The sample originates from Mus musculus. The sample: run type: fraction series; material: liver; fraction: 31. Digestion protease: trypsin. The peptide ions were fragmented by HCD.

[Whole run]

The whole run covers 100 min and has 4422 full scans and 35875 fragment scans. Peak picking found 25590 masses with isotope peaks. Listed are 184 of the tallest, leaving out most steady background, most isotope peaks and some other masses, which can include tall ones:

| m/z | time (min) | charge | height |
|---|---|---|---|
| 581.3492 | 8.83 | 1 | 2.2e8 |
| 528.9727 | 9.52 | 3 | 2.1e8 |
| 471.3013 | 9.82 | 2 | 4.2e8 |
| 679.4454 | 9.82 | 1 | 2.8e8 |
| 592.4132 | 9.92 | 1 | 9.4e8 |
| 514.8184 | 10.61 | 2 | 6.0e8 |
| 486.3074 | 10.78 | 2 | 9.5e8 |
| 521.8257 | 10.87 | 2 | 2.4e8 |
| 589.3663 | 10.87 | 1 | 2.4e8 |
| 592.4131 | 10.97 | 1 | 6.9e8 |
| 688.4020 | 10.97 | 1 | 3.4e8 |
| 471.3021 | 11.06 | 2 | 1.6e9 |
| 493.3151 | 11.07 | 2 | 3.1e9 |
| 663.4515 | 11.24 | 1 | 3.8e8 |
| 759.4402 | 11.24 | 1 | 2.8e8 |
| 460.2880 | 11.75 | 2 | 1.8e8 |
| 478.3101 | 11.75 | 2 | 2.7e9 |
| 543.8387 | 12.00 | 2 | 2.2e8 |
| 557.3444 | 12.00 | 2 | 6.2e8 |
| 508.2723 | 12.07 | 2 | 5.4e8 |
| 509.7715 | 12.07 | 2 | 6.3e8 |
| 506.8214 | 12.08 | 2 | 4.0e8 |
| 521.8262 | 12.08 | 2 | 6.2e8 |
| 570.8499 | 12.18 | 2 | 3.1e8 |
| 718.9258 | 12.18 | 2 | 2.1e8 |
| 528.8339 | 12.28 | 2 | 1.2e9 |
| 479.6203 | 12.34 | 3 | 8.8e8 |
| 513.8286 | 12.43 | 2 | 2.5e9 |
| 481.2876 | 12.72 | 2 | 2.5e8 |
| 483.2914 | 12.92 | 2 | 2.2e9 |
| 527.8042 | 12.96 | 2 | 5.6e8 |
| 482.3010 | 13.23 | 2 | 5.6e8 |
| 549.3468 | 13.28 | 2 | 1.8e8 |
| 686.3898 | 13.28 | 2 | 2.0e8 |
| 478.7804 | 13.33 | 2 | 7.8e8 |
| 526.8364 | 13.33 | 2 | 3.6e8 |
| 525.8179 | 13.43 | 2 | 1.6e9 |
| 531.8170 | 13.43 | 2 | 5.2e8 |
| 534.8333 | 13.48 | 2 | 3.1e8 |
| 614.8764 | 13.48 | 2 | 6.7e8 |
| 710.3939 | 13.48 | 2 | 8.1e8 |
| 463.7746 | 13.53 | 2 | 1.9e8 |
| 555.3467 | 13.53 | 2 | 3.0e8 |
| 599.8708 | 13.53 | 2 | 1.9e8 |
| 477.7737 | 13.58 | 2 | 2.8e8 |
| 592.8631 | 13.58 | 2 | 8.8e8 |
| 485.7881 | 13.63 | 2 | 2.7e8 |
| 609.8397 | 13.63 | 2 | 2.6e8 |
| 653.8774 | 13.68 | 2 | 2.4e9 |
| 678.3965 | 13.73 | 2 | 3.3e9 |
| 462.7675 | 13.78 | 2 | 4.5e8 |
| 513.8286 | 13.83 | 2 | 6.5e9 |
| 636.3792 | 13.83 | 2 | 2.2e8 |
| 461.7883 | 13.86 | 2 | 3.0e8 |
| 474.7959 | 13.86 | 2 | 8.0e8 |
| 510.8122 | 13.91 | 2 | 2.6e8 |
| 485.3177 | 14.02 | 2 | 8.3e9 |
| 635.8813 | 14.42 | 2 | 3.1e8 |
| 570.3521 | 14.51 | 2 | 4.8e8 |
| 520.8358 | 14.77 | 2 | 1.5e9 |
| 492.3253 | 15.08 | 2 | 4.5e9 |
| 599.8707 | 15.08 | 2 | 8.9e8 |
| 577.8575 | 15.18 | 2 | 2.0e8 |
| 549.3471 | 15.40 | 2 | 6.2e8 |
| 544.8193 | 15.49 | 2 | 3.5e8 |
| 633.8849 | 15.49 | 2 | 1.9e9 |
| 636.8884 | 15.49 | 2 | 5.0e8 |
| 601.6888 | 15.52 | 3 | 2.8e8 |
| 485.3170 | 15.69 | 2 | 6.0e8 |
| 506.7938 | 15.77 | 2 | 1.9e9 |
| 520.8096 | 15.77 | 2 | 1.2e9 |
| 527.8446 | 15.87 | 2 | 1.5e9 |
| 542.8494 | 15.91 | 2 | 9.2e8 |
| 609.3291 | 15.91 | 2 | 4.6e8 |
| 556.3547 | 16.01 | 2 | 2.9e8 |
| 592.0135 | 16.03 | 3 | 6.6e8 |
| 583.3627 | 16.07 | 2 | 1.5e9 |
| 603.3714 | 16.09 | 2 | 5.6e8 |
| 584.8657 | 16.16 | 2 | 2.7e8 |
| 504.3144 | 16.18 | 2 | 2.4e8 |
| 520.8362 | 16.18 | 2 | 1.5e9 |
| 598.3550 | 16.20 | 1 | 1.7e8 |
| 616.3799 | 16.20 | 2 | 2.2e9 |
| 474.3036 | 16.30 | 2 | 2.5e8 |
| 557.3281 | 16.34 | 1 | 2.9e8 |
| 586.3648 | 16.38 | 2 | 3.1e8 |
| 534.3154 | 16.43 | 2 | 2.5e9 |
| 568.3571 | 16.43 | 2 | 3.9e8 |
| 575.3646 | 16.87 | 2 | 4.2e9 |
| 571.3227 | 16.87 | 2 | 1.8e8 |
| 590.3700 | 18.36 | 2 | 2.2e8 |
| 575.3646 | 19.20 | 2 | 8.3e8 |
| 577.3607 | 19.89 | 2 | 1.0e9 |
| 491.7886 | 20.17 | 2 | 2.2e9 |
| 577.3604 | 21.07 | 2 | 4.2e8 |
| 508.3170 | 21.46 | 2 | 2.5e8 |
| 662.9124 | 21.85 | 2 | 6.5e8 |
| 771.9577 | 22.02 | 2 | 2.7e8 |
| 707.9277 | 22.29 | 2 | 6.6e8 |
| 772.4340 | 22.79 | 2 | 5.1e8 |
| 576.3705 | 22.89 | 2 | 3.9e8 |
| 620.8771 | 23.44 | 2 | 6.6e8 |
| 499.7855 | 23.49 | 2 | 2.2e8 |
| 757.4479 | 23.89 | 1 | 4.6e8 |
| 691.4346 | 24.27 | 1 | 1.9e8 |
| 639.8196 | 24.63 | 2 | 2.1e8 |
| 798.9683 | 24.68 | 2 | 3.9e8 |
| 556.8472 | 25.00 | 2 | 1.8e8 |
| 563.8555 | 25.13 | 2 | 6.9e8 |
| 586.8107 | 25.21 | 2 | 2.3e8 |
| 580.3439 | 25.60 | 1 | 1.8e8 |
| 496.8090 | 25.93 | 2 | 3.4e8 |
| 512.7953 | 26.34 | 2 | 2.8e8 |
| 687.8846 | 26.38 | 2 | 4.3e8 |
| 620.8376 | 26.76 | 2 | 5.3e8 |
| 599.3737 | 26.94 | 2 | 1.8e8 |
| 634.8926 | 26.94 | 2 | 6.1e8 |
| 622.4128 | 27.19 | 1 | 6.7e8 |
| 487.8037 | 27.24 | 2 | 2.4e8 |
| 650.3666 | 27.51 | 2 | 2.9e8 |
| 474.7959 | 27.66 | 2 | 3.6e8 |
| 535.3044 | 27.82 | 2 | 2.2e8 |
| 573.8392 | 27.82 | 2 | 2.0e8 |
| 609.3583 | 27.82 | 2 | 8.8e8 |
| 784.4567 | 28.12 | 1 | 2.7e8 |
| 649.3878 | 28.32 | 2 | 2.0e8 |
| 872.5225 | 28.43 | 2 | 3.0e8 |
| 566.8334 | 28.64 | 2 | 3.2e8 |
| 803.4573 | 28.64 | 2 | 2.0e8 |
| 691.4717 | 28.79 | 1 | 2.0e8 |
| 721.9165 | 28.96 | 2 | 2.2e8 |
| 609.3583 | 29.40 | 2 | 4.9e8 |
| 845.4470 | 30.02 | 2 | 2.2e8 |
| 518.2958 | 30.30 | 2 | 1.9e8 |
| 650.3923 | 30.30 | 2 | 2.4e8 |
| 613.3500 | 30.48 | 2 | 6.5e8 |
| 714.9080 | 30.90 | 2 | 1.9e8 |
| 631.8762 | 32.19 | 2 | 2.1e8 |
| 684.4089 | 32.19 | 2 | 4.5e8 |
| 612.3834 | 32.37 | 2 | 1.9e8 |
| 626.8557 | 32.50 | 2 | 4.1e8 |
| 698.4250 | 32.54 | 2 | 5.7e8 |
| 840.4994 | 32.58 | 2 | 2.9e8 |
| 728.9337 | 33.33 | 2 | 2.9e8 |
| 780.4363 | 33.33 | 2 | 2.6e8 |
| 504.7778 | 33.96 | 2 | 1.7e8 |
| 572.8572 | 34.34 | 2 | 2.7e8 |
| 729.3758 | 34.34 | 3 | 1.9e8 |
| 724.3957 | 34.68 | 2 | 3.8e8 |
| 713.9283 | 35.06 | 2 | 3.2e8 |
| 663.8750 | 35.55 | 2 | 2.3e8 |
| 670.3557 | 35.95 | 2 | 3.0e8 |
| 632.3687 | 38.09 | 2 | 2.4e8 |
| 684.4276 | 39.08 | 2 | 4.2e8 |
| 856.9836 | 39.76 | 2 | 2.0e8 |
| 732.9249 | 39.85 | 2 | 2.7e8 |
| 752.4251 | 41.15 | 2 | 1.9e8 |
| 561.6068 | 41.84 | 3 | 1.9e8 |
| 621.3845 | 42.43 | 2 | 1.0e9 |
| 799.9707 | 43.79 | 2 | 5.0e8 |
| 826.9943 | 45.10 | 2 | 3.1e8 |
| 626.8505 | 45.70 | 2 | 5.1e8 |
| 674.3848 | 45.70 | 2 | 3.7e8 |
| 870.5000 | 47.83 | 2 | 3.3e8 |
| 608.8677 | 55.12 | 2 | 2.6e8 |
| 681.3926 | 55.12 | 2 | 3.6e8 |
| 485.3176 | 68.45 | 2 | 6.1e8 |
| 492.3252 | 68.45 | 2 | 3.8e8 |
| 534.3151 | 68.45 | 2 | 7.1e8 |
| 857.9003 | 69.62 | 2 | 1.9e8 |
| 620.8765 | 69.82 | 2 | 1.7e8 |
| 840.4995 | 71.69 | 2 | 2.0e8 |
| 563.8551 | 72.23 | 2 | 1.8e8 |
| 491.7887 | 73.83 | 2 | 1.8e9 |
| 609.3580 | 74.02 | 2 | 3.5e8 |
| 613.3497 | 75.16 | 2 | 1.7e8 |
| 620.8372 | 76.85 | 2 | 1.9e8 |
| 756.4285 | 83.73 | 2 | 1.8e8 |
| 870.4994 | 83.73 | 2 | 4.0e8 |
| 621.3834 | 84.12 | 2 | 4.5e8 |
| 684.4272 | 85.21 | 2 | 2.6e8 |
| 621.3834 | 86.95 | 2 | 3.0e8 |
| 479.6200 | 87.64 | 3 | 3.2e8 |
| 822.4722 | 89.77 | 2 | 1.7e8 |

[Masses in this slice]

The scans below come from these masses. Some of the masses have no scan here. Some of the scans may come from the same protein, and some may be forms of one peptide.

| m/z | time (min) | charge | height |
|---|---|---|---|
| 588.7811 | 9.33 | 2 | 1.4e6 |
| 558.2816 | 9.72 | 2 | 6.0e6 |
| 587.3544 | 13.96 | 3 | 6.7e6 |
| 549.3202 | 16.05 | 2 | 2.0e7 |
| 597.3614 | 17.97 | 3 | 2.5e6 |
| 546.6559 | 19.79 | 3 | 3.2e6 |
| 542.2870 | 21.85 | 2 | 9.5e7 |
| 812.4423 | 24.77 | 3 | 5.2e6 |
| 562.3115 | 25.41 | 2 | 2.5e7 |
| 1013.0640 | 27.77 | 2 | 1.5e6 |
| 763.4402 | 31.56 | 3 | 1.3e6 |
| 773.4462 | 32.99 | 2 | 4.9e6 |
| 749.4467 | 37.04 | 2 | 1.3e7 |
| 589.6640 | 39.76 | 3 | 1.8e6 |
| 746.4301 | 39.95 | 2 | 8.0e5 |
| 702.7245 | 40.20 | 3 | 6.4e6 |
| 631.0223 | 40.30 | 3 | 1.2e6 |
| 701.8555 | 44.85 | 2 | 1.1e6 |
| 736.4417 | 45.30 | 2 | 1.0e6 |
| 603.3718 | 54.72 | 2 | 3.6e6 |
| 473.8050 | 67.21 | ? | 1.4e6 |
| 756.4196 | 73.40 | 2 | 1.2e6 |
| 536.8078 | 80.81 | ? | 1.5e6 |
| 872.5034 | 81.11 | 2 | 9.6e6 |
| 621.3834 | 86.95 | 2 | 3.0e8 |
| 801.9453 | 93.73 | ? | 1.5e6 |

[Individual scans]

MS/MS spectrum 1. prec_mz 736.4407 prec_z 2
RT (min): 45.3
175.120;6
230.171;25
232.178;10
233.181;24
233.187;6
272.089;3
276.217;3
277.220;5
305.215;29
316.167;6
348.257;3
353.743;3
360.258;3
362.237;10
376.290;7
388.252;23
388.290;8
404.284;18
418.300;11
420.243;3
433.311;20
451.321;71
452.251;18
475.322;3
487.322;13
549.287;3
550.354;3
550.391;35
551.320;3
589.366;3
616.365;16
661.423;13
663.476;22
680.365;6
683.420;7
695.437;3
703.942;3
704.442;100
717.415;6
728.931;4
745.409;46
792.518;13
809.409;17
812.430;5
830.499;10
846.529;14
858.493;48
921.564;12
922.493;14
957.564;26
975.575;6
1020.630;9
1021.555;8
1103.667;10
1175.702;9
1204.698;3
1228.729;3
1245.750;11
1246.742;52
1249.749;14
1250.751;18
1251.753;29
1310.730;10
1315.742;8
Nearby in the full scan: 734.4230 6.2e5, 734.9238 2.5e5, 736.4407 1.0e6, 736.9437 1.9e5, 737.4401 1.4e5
Candidates:
1. (+304.21)-M(+15.99)VEEIVK(+304.21) 0.99
Interpreted peaks:
451.321: y1
550.391: y2
663.476: y3
792.518: y4
921.564: y5
1020.630: y6
452.251: b1
551.320: b2
680.365: b3
809.409: b4
922.493: b5
1021.555: b6
433.311: y1-H2O
388.252: y4-NH3²⁺
487.322: b2-CH4SO
616.365: b3-CH4SO
745.409: b4-CH4SO
858.493: b5-CH4SO
957.564: b6-CH4SO
704.442: precursor-CH4SO²⁺
305.215: cleaved tag

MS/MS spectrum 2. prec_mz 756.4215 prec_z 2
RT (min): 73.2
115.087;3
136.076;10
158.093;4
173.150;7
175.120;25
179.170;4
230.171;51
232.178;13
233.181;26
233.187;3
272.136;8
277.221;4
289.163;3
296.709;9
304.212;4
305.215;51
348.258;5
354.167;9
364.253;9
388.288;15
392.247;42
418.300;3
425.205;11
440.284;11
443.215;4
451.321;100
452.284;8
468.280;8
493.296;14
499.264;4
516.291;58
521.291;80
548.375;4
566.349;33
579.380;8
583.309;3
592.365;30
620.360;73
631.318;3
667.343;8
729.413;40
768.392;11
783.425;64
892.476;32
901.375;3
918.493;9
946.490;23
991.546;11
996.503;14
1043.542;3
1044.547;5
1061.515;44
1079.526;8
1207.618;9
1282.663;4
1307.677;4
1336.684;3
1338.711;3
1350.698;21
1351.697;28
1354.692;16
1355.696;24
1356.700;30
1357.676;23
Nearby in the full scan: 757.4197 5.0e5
Candidates:
1. (+304.21)-SEVYYDK(+304.21) 0.99
Interpreted peaks:
451.321: y1
566.349: y2
729.413: y3
892.476: y4
991.546: y5
392.247: b1
521.291: b2
620.360: b3
783.425: b4
946.490: b5
1061.515: b6
364.253: a1
493.296: a2
592.365: a3
918.493: a5
136.076: Y immonium
305.215: cleaved tag

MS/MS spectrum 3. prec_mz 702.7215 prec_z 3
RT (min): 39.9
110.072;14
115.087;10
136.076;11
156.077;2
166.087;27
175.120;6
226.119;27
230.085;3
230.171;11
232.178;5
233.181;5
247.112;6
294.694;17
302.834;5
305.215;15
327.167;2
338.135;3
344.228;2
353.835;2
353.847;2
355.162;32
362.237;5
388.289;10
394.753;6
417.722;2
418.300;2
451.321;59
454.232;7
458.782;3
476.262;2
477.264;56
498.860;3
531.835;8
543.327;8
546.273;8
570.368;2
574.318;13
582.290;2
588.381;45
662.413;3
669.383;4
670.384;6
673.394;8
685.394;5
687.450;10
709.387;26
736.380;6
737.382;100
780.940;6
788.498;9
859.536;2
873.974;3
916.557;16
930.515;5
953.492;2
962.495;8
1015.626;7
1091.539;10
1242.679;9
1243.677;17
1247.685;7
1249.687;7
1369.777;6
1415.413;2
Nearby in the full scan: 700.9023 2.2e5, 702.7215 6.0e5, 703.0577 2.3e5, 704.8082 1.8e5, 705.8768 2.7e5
Candidates:
1. (+304.21)-GDPYPQEVGATVHK(+304.21) 0.99
Interpreted peaks:
451.321: y1
588.381: y2
294.694: y2²⁺
687.450: y3
344.228: y3²⁺
788.498: y4
394.753: y4²⁺
859.536: y5
916.557: y6
458.782: y6²⁺
1015.626: y7
1369.777: y10
685.394: y10²⁺
362.237: b1
477.264: b2
574.318: b3
737.382: b4
962.495: b6
1091.539: b7
570.368: y2-H2O
709.387: a4
226.119: internal PQ
355.162: internal PQE
454.232: internal PQEV
582.290: internal PQEVGA
110.072: H immonium
136.076: Y immonium
305.215: cleaved tag

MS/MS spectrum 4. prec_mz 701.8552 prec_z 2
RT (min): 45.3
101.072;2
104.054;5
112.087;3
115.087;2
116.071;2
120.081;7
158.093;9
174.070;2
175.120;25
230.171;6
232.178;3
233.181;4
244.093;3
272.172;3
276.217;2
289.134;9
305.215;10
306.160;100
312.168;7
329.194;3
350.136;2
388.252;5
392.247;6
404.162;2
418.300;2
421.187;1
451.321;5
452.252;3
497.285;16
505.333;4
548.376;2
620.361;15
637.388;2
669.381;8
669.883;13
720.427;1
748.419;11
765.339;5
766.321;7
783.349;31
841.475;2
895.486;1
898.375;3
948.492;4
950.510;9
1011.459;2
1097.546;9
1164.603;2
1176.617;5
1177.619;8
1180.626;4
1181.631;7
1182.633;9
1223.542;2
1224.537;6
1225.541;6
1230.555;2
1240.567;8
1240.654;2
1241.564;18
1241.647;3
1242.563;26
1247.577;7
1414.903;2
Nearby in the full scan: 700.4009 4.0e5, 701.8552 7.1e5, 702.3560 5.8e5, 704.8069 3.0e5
Candidates:
1. (+304.21)-SLDQFSDMR 0.99
Interpreted peaks:
175.120: y1
306.160: y2
421.187: y3
783.349: y6
898.375: y7
1011.459: y8
392.247: b1
505.333: b2
620.361: b3
748.419: b4
895.486: b5
1097.546: b7
158.093: y1-NH3
289.134: y2-NH3
404.162: y3-NH3
765.339: y6-H2O
766.321: y6-NH3
720.427: a4
244.093: internal DQ
350.136: internal FSD
101.072: Q immonium
104.054: M immonium
112.087: R-NH3 immonium
120.081: F immonium
305.215: cleaved tag

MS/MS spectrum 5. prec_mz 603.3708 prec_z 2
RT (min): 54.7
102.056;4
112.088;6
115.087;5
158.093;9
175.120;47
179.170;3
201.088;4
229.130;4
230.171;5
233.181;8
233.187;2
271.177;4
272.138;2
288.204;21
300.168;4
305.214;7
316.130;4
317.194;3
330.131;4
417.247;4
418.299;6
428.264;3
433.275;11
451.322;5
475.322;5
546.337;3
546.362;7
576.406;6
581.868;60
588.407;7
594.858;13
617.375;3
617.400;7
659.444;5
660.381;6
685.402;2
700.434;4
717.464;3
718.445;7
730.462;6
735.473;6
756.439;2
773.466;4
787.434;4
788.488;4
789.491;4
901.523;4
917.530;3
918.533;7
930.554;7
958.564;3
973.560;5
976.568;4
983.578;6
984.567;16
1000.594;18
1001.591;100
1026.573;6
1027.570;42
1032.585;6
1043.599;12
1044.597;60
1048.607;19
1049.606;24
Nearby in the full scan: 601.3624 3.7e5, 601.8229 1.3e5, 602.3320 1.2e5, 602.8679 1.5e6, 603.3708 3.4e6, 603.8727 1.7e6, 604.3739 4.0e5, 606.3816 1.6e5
Candidates:
1. (+304.21)-QLSRELR 0.98
Interpreted peaks:
175.120: y1
288.204: y2
417.247: y3
660.381: y5
773.466: y6
433.275: b1
546.362: b2
789.491: b4
918.533: b5
158.093: y1-NH3
271.177: y2-NH3
756.439: y6-NH3
594.858: precursor-NH3²⁺
102.056: E immonium
112.088: R-NH3 immonium
305.214: cleaved tag

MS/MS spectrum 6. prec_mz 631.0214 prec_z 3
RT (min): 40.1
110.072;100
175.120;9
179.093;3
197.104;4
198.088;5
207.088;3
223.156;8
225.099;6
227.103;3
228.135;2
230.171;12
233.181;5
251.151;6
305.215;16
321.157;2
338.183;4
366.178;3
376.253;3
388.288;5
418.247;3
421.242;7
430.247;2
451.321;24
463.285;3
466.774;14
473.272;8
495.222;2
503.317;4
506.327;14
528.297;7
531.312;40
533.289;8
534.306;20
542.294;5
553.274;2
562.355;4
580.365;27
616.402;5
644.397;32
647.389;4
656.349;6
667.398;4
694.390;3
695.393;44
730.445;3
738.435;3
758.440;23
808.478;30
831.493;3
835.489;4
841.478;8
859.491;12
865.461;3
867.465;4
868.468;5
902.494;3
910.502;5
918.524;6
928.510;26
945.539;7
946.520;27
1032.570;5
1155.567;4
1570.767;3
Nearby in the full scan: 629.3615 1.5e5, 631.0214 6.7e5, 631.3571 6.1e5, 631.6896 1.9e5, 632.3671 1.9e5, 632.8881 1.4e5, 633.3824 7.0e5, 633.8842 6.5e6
Candidates:
1. (+304.21)-PEINTSHLDEK(+304.21) 0.99
Interpreted peaks:
451.321: y1
580.365: y2
695.393: y3
808.478: y4
945.539: y5
473.272: y5²⁺
1032.570: y6
531.312: b2
644.397: b3
758.440: b4
859.491: b5
946.520: b6
542.294: b7²⁺
656.349: b9²⁺
562.355: y2-H2O
841.478: b5-H2O
928.510: b6-H2O
533.289: b7-H2O²⁺
503.317: a2
616.402: a3
730.445: a4
831.493: a5
918.524: a6
197.104: internal SH-CO
207.088: internal SH-H2O
223.156: internal HL-CO
225.099: internal SH
228.135: internal IN
251.151: internal HL
338.183: internal SHL
366.178: internal HLD
495.222: internal HLDE
110.072: H immonium
305.215: cleaved tag

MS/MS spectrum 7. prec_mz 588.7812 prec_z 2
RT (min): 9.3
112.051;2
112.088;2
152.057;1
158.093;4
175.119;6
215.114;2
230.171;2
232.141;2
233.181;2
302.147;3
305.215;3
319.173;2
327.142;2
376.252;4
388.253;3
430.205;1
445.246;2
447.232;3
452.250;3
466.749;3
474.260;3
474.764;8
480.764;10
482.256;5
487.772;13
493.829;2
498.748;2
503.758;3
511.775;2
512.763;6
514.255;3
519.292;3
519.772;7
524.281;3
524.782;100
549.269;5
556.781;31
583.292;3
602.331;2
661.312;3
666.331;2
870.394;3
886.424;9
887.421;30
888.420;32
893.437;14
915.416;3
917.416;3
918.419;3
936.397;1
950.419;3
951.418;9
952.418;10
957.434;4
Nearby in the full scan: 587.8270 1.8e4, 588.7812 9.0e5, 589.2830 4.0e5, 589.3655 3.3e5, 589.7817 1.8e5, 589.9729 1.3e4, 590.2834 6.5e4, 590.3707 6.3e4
Candidates:
1. (+304.21)-M(+15.99)MM(+15.99)QSGR 0.80
2. (+304.21)-M(+15.99)M(+15.99)MQSGR 0.05
The site of the modification is ambiguous.
Interpreted peaks under the best match:
175.119: y1
232.141: y2
319.173: y3
447.232: y4
452.250: b1
583.292: b2
158.093: y1-NH3
215.114: y2-NH3
302.147: y3-NH3
430.205: y4-NH3
661.312: y6-CH4SO
519.292: b2-CH4SO
666.331: b3-CH4SO
556.781: precursor-CH4SO²⁺
112.088: R-NH3 immonium
305.215: cleaved tag

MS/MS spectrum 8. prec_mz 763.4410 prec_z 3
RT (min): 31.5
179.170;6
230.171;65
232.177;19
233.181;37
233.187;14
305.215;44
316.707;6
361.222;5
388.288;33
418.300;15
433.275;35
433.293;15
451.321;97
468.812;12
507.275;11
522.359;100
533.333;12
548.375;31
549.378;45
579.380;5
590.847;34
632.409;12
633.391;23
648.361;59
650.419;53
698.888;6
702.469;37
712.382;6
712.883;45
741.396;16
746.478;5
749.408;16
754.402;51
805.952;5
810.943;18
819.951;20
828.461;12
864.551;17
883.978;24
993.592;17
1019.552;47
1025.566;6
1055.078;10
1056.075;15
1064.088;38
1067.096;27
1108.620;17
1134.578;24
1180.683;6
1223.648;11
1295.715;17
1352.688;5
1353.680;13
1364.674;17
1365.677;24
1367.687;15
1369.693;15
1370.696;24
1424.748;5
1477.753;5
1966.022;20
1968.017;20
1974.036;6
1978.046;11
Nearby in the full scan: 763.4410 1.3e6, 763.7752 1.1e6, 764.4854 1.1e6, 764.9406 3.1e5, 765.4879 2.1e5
Candidates:
1. (+304.21)-QK(+304.21)AEDDETLQAK(+304.21) 0.99
Interpreted peaks:
451.321: y1
522.359: y2
650.419: y3
864.551: y5
993.592: y6
1108.620: y7
1223.648: y8
1352.688: y9
433.275: b1
433.293: b2²⁺
468.812: b3²⁺
533.333: b4²⁺
1180.683: b5
590.847: b5²⁺
1295.715: b6
648.361: b6²⁺
1424.748: b7
712.883: b7²⁺
819.951: b9²⁺
883.978: b10²⁺
632.409: y3-H2O
633.391: y3-NH3
746.478: y4-NH3
754.402: b8-H2O²⁺
810.943: b9-H2O²⁺
305.215: cleaved tag

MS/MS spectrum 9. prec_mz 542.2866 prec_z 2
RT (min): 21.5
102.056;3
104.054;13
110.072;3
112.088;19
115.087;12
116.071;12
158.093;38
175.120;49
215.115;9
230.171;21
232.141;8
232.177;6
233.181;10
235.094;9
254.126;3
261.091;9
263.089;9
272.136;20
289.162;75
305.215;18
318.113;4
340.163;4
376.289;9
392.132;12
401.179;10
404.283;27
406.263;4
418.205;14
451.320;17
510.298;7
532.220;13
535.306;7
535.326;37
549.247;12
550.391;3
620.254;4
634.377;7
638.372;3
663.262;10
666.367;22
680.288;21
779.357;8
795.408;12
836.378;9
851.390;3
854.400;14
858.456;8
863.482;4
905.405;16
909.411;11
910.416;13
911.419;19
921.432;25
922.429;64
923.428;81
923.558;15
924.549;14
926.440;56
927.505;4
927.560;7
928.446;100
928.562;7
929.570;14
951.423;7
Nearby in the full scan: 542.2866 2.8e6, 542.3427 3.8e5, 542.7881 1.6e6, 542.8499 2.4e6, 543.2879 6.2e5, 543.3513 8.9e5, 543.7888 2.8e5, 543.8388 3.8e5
Candidates:
1. (+304.21)-VMMEGGR 0.99
Interpreted peaks:
175.120: y1
232.141: y2
289.162: y3
418.205: y4
549.247: y5
680.288: y6
404.283: b1
535.326: b2
666.367: b3
795.408: b4
158.093: y1-NH3
215.115: y2-NH3
272.136: y3-NH3
401.179: y4-NH3
532.220: y5-NH3
663.262: y6-NH3
376.289: a1
638.372: a3
318.113: internal MEG
392.132: internal MME
102.056: E immonium
104.054: M immonium
112.088: R-NH3 immonium
305.215: cleaved tag

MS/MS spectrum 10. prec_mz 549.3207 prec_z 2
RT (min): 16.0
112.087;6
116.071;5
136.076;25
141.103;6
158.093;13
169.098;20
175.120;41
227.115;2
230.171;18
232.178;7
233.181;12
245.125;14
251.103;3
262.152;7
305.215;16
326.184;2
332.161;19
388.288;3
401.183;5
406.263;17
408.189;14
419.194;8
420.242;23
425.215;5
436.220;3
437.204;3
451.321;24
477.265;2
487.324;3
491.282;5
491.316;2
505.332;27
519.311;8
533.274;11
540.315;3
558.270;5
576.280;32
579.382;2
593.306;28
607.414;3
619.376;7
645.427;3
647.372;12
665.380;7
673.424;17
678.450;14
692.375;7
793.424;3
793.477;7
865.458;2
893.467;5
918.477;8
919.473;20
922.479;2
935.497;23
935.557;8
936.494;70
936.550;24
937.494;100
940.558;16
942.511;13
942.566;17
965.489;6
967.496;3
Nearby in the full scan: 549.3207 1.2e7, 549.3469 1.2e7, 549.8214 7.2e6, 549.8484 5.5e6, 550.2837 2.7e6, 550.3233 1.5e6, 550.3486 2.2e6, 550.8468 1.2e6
Candidates:
1. (+304.21)-TVPAYSR 0.99
Interpreted peaks:
175.120: y1
262.152: y2
425.215: y3
593.306: y5
692.375: y6
406.263: b1
505.332: b2
673.424: b4
158.093: y1-NH3
245.125: y2-NH3
408.189: y3-NH3
576.280: y5-NH3
487.324: b2-H2O
645.427: a4
540.315: precursor-H2O²⁺
332.161: internal PAY
419.194: internal PAYS
112.087: R-NH3 immonium
136.076: Y immonium
305.215: cleaved tag

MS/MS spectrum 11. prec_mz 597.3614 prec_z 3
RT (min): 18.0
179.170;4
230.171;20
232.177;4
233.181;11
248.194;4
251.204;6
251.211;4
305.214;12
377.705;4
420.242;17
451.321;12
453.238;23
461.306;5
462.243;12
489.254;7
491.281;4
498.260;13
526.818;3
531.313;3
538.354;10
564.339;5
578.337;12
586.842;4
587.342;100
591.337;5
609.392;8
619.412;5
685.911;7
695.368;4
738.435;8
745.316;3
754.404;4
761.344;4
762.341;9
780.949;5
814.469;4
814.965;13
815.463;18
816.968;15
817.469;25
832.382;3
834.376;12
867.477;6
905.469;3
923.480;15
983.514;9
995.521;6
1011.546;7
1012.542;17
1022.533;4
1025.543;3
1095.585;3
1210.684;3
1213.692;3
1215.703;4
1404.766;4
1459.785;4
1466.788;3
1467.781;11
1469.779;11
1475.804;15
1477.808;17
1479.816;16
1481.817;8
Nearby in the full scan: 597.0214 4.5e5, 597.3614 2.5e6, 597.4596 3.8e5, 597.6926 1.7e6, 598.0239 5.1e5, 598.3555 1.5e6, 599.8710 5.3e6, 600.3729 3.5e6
Candidates:
1. (+304.21)-DAK(+304.21)EEASK(+304.21) 0.90
Interpreted peaks:
451.321: y1
538.354: y2
609.392: y3
738.435: y4
867.477: y5
685.911: y7²⁺
420.242: b1
491.281: b2
526.818: b4²⁺
591.337: b5²⁺
305.214: cleaved tag

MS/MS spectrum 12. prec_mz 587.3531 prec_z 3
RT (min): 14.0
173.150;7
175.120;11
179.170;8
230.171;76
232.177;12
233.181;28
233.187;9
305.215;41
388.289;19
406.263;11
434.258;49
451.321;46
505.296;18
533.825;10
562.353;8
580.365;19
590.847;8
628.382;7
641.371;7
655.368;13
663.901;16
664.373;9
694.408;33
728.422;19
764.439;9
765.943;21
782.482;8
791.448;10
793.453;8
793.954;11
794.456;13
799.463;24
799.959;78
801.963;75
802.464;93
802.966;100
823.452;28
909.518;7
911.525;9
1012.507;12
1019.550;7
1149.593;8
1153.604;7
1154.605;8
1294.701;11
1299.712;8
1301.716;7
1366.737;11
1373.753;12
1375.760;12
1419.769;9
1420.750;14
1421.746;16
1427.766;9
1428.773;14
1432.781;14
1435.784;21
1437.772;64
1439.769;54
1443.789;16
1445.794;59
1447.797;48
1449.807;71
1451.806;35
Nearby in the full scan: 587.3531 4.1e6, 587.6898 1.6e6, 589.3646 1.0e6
Candidates:
1. (+304.21)-EAK(+304.21)ENEK(+304.21) 0.99
Interpreted peaks:
451.321: y1
580.365: y2
694.408: y3
823.452: y4
628.382: y5²⁺
663.901: y6²⁺
434.258: b1
505.296: b2
533.825: b4²⁺
590.847: b5²⁺
655.368: b6²⁺
562.353: y2-H2O
406.263: a1
305.215: cleaved tag

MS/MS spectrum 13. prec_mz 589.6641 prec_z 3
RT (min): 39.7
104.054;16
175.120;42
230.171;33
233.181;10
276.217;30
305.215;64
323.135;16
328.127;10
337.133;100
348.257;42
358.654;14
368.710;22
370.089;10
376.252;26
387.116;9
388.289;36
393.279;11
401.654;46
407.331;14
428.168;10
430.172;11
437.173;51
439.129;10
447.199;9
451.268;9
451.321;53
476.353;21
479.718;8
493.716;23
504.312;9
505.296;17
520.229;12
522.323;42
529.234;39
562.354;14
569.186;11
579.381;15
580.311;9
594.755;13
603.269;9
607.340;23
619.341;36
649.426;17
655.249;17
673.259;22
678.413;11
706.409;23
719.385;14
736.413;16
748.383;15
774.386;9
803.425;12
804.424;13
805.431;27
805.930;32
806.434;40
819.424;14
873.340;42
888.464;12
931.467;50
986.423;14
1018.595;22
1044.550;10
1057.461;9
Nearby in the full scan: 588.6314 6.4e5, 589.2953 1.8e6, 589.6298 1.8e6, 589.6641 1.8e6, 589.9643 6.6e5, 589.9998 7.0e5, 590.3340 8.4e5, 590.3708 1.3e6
Candidates:
1. (+304.21)-QSSVIPDREYLR 0.90
Interpreted peaks:
175.120: y1
451.268: y3
580.311: y4
736.413: y5
368.710: y5²⁺
607.340: b3
706.409: b4
719.385: y5-NH3
931.467: y7-NH3
1044.550: y8-NH3
678.413: a4
305.215: cleaved tag

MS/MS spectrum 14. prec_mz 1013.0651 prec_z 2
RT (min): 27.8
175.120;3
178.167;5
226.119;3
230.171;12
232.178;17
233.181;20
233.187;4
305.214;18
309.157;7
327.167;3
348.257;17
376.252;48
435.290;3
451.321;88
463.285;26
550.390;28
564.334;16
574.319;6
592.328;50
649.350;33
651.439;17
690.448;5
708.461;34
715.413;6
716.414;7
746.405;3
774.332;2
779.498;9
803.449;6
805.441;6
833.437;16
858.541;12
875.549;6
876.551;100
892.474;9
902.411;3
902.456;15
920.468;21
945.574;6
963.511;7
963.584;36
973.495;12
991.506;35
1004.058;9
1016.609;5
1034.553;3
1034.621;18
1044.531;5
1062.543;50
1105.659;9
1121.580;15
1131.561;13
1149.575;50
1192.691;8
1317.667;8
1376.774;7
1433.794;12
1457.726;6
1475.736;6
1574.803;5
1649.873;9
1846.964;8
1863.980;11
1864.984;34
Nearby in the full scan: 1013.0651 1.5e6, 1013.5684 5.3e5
Candidates:
1. (+304.21)-ASEGPSSAASPAGTVK(+304.21) 0.99
Interpreted peaks:
451.321: y1
550.390: y2
651.439: y3
708.461: y4
779.498: y5
876.551: y6
963.584: y7
1034.621: y8
1105.659: y9
1192.691: y10
1376.774: y12
1433.794: y13
1649.873: y15
376.252: b1
463.285: b2
592.328: b3
649.350: b4
746.405: b5
833.437: b6
920.468: b7
991.506: b8
1062.543: b9
1149.575: b10
1317.667: b12
1475.736: b14
1574.803: b15
690.448: y4-H2O
858.541: y6-H2O
945.574: y7-H2O
1016.609: y8-H2O
574.319: b3-H2O
902.456: b7-H2O
973.495: b8-H2O
1044.531: b9-H2O
1131.561: b10-H2O
1457.726: b14-H2O
348.257: a1
435.290: a2
564.334: a3
805.441: a6
892.474: a7
963.511: a8
1034.553: a9
1121.580: a10
1004.058: precursor-H2O²⁺
226.119: internal PAG
327.167: internal AASP
305.214: cleaved tag

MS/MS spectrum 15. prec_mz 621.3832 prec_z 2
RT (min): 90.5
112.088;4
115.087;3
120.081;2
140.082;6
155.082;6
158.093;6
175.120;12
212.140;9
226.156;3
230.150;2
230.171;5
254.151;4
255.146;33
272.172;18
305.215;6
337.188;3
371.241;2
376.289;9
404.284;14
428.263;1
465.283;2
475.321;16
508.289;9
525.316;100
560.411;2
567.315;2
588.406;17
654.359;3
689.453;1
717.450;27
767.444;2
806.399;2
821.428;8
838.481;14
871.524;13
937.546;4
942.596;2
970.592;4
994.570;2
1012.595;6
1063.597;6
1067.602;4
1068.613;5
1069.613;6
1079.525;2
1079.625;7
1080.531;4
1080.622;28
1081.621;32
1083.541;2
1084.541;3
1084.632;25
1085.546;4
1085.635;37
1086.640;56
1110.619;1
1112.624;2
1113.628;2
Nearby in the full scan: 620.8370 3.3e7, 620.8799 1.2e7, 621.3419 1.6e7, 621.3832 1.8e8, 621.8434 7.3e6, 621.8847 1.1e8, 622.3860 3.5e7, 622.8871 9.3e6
Candidates:
1. (+304.21)-VAIEPGVPR 0.99
Interpreted peaks:
175.120: y1
272.172: y2
371.241: y3
428.263: y4
525.316: y5
654.359: y6
767.444: y7
838.481: y8
404.284: b1
475.321: b2
588.406: b3
717.450: b4
871.524: b6
970.592: b7
158.093: y1-NH3
255.146: y2-NH3
508.289: y5-NH3
376.289: a1
560.411: a3
689.453: a4
942.596: a7
155.082: internal PG
254.151: internal PGV
112.088: R-NH3 immonium
305.215: cleaved tag

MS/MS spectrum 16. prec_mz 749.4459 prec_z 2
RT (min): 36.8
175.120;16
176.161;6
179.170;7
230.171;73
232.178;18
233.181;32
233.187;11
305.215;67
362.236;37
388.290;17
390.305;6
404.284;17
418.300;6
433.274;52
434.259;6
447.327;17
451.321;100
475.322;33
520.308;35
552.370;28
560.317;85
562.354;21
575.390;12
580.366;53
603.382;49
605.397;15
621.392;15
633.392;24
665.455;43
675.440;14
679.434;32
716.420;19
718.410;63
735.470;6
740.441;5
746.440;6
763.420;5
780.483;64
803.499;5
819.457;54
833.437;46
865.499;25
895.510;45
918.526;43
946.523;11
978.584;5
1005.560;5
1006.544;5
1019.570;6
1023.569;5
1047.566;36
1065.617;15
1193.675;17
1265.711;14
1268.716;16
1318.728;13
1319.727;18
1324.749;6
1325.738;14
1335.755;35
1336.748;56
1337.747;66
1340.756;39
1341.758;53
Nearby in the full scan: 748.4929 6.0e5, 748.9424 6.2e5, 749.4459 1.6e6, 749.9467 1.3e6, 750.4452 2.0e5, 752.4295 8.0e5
Candidates:
1. (+304.21)-QSLDAVEK(+304.21) 0.99
Interpreted peaks:
451.321: y1
580.366: y2
679.434: y3
865.499: y5
978.584: y6
1065.617: y7
433.274: b1
520.308: b2
633.392: b3
819.457: b5
918.526: b6
1047.566: b7
562.354: y2-H2O
605.397: a3
1019.570: a7
740.441: precursor-H2O²⁺
305.215: cleaved tag

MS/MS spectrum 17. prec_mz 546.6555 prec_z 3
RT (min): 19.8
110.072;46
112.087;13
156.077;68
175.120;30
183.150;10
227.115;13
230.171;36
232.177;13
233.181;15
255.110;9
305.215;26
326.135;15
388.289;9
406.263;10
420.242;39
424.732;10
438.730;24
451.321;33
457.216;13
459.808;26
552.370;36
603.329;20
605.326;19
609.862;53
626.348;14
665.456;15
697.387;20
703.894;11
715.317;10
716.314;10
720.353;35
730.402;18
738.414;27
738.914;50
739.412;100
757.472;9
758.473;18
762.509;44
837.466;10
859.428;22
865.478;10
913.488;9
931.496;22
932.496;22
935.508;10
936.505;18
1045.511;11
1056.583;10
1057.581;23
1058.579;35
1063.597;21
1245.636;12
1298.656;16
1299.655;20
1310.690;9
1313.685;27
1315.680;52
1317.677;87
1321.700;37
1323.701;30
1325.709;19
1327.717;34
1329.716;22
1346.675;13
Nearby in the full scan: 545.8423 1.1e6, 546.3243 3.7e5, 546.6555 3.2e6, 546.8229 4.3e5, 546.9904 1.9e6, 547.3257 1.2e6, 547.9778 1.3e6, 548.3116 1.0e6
Candidates:
1. (+304.21)-DGQDRPLTK(+304.21) 0.99
Interpreted peaks:
451.321: y1
552.370: y2
665.456: y3
762.509: y4
459.808: y5²⁺
609.862: y8²⁺
420.242: b1
605.326: b3
720.353: b4
438.730: b5²⁺
859.428: b5-NH3
457.216: internal GQDR
112.087: R-NH3 immonium
305.215: cleaved tag

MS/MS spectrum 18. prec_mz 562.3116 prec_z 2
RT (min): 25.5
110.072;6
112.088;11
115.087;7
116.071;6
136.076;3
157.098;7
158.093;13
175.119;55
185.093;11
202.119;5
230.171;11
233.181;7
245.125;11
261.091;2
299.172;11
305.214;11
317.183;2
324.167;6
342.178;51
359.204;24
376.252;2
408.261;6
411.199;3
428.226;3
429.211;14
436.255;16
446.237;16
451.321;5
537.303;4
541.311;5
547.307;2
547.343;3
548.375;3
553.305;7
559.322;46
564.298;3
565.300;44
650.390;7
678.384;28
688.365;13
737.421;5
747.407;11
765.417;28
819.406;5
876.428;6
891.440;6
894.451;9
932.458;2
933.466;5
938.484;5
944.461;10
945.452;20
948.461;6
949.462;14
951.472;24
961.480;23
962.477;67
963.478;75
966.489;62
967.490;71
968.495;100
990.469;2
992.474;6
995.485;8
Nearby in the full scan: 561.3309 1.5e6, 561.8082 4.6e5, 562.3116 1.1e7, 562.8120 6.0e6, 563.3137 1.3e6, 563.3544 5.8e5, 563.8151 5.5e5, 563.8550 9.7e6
Candidates:
1. (+304.21)-MELSPSR 0.99
Interpreted peaks:
175.119: y1
359.204: y3
446.237: y4
559.322: y5
688.365: y6
436.255: b1
565.300: b2
678.384: b3
765.417: b4
158.093: y1-NH3
245.125: y2-NH3
342.178: y3-NH3
428.226: y4-H2O
429.211: y4-NH3
541.311: y5-H2O
747.407: b4-H2O
408.261: a1
537.303: a2
650.390: a3
737.421: a4
553.305: precursor-H2O²⁺
112.088: R-NH3 immonium
305.214: cleaved tag

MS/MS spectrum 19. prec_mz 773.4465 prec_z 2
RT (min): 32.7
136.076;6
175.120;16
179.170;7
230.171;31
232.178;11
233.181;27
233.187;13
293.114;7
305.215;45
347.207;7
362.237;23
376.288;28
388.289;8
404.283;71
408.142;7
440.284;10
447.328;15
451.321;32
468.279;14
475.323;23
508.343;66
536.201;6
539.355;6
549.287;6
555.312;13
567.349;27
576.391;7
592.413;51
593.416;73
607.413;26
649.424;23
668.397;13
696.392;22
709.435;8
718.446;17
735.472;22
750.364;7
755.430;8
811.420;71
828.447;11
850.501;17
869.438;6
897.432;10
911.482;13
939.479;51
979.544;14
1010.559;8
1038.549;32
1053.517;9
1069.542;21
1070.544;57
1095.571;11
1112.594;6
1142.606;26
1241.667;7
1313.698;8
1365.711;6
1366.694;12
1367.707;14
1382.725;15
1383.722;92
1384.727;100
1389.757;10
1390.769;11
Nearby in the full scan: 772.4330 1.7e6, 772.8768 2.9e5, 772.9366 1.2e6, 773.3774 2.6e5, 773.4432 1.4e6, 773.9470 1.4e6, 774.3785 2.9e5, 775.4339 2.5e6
Candidates:
1. (+304.21)-VYEDRQK(+304.21) 0.90
Interpreted peaks:
451.321: y1
735.472: y3
850.501: y4
979.544: y5
1142.606: y6
404.283: b1
567.349: b2
696.392: b3
811.420: b4
1095.571: b6
718.446: y3-NH3
376.288: a1
539.355: a2
668.397: a3
408.142: internal YED
136.076: Y immonium
305.215: cleaved tag

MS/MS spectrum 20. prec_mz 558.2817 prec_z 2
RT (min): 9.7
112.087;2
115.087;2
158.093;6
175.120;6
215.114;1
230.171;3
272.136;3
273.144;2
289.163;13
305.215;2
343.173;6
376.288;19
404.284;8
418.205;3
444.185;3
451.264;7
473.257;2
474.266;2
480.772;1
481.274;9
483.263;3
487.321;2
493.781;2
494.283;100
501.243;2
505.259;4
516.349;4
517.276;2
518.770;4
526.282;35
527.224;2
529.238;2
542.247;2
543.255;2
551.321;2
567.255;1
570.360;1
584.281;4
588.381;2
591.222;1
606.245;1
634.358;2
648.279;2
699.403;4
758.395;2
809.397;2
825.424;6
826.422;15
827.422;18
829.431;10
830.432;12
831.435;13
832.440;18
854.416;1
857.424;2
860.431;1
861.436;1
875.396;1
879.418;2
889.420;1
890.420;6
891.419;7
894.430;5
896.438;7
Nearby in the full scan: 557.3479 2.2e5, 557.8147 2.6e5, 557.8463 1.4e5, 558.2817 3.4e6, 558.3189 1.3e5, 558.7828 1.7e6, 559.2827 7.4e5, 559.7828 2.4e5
Compared with scan 9, this peptide measures about 31.99 Da heavier. Recurring here: that scan's b1, y1, y3 and y4.
Candidates:
1. (+304.21)-VM(+15.99)M(+15.99)EGGR 0.99
Interpreted peaks:
175.120: y1
289.163: y3
418.205: y4
404.284: b1
551.321: b2
158.093: y1-NH3
215.114: y2-NH3
272.136: y3-NH3
501.243: y5-CH4SO
648.279: y6-CH4SO
487.321: b2-CH4SO
634.358: b3-CH4SO
376.288: a1
526.282: precursor-CH4SO²⁺
112.087: R-NH3 immonium
305.215: cleaved tag

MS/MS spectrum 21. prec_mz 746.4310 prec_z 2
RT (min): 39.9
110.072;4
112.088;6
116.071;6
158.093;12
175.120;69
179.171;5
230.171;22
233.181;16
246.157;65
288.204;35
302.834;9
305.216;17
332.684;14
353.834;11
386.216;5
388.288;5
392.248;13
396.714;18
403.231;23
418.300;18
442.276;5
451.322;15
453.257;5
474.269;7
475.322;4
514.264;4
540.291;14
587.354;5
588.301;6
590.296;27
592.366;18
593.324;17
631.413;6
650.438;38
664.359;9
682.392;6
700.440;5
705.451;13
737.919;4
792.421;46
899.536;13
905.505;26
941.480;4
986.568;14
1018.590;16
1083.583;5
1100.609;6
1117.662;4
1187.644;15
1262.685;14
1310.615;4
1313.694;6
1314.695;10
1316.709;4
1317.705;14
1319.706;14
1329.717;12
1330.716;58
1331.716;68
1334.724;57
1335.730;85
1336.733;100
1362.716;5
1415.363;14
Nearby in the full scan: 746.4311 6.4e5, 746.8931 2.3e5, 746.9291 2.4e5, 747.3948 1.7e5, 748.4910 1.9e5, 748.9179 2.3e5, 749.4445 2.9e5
Candidates:
1. (+304.21)-SNSAQLLVEAR 0.99
Interpreted peaks:
175.120: y1
246.157: y2
474.269: y4
587.354: y5
700.440: y6
899.536: y8
986.568: y9
1100.609: y10
392.248: b1
593.324: b3
664.359: b4
792.421: b5
905.505: b6
1018.590: b7
1117.662: b8
158.093: y1-NH3
1083.583: y10-NH3
737.919: precursor-NH3²⁺
112.088: R-NH3 immonium
305.216: cleaved tag

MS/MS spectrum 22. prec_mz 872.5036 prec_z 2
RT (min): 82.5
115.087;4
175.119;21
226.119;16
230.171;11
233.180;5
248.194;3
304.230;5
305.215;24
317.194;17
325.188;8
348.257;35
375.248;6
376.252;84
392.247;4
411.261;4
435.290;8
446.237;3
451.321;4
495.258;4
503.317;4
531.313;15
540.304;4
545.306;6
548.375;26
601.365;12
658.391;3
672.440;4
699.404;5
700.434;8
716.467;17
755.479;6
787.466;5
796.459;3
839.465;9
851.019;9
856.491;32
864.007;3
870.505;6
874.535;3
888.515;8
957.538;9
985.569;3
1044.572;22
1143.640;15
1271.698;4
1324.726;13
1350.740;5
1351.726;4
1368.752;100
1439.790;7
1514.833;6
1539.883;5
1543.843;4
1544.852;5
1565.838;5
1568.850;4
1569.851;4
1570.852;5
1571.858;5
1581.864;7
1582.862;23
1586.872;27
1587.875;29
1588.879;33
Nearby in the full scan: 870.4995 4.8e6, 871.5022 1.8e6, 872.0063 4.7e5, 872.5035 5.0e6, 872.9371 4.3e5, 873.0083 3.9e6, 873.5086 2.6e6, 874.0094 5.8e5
Candidates:
1. (+304.21)-APQVSTPTLVEAAR 0.99
Interpreted peaks:
175.119: y1
317.194: y3
446.237: y4
545.306: y5
658.391: y6
856.491: y8
957.538: y9
1044.572: y10
1143.640: y11
1271.698: y12
1368.752: y13
376.252: b1
601.365: b3
700.434: b4
787.466: b5
888.515: b6
985.569: b7
839.465: y8-NH3
1350.740: y13-H2O
1351.726: y13-NH3
870.505: b6-H2O
348.257: a1
672.440: a4
226.119: internal PQ
325.188: internal PQV
411.261: internal PTLV
540.304: internal PTLVE
305.215: cleaved tag

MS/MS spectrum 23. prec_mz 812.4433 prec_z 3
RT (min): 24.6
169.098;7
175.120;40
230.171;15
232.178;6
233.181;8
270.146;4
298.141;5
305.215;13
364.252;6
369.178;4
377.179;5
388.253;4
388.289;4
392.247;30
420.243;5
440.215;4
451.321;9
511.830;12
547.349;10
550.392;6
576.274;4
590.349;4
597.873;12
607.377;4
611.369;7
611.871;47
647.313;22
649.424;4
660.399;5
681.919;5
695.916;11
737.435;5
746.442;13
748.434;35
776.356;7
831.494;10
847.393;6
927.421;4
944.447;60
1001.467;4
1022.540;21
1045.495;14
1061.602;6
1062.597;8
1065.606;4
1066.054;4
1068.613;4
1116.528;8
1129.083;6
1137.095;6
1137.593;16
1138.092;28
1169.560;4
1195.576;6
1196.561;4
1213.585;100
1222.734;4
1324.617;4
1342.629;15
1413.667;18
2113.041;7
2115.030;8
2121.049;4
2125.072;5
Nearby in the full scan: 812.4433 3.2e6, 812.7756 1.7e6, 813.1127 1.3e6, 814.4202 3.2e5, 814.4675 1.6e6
Candidates:
1. (+304.21)-SPTK(+304.21)AEPATPAEAAQSDR 0.99
Interpreted peaks:
175.120: y1
377.179: y3
576.274: y5
647.313: y6
776.356: y7
847.393: y8
944.447: y9
1045.495: y10
1116.528: y11
1213.585: y12
1342.629: y13
1413.667: y14
1022.540: y17²⁺
392.247: b1
590.349: b3
511.830: b4²⁺
547.349: b5²⁺
1222.734: b6
611.871: b6²⁺
660.399: b7²⁺
695.916: b8²⁺
746.442: b9²⁺
927.421: y9-NH3
1195.576: y12-H2O
1196.561: y12-NH3
1324.617: y13-H2O
737.435: b9-H2O²⁺
364.252: a1
169.098: internal PA
270.146: internal PAT
298.141: internal AEP
369.178: internal AEPA
440.215: internal PAEAA
831.494: internal PTK(+304.21)AE
305.215: cleaved tag

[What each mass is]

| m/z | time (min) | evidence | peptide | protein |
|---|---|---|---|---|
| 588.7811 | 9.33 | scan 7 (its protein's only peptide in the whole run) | (+304.21)-M(+15.99)MM(+15.99)QSGR (site uncertain) | Slc25a4 (or a close relative) (rests on one peptide) |
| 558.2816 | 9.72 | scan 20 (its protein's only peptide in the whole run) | (+304.21)-VM(+15.99)M(+15.99)EGGR | Pabpc1 (rests on one peptide) |
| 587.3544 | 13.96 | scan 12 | (+304.21)-EAK(+304.21)ENEK(+304.21) | Zc3h6 (or a close relative) |
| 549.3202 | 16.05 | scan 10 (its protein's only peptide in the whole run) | (+304.21)-TVPAYSR | Bop1 (rests on one peptide) |
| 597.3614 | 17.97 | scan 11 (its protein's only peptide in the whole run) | (+304.21)-DAK(+304.21)EEASK(+304.21) | Fkbp5 (rests on one peptide) |
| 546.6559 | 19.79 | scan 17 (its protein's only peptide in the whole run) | (+304.21)-DGQDRPLTK(+304.21) | Plekha5 (rests on one peptide) |
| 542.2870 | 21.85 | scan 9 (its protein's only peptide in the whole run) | (+304.21)-VMMEGGR | Pabpc1 (rests on one peptide) |
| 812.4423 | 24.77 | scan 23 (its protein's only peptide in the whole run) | (+304.21)-SPTK(+304.21)AEPATPAEAAQSDR | Mybbp1a (rests on one peptide) |
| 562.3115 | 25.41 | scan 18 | (+304.21)-MELSPSR | Palmd |
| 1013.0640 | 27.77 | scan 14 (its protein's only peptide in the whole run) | (+304.21)-ASEGPSSAASPAGTVK(+304.21) | Urb1 (rests on one peptide) |
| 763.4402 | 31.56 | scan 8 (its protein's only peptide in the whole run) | (+304.21)-QK(+304.21)AEDDETLQAK(+304.21) | Tcof1 (rests on one peptide) |
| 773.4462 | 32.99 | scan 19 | (+304.21)-VYEDRQK(+304.21) | Palmd |
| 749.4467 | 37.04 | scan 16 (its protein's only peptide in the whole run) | (+304.21)-QSLDAVEK(+304.21) | Cpt1a (rests on one peptide) |
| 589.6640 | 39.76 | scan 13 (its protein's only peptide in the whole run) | (+304.21)-QSSVIPDREYLR | Pnpo (rests on one peptide) |
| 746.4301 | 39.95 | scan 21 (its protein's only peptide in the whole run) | (+304.21)-SNSAQLLVEAR | Arih2 (rests on one peptide) |
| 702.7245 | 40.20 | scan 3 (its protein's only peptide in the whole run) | (+304.21)-GDPYPQEVGATVHK(+304.21) | Fech (rests on one peptide) |
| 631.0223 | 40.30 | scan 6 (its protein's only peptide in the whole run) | (+304.21)-PEINTSHLDEK(+304.21) | Idi1 (rests on one peptide) |
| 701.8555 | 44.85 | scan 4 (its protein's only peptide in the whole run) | (+304.21)-SLDQFSDMR | Lmo7 (rests on one peptide) |
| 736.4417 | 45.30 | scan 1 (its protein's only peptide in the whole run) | (+304.21)-M(+15.99)VEEIVK(+304.21) | Fgg (rests on one peptide) |
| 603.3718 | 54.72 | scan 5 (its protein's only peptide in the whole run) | (+304.21)-QLSRELR | Trpc2 (or a close relative) (rests on one peptide) |
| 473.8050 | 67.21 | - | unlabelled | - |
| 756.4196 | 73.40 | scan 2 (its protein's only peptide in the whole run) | (+304.21)-SEVYYDK(+304.21) | Hsd11b1 (rests on one peptide) |
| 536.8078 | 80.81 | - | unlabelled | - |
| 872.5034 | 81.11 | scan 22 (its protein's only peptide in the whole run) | (+304.21)-APQVSTPTLVEAAR | Alb (rests on one peptide) |
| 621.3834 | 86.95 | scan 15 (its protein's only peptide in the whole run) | (+304.21)-VAIEPGVPR | Sord (rests on one peptide) |
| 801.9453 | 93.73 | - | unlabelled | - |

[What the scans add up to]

- Scans 18 and 19: 2 peptides of Palmdelphin (Palmd, Q9JHU2). These scans cover residues 208-214 and 367-373 of its 551 residues.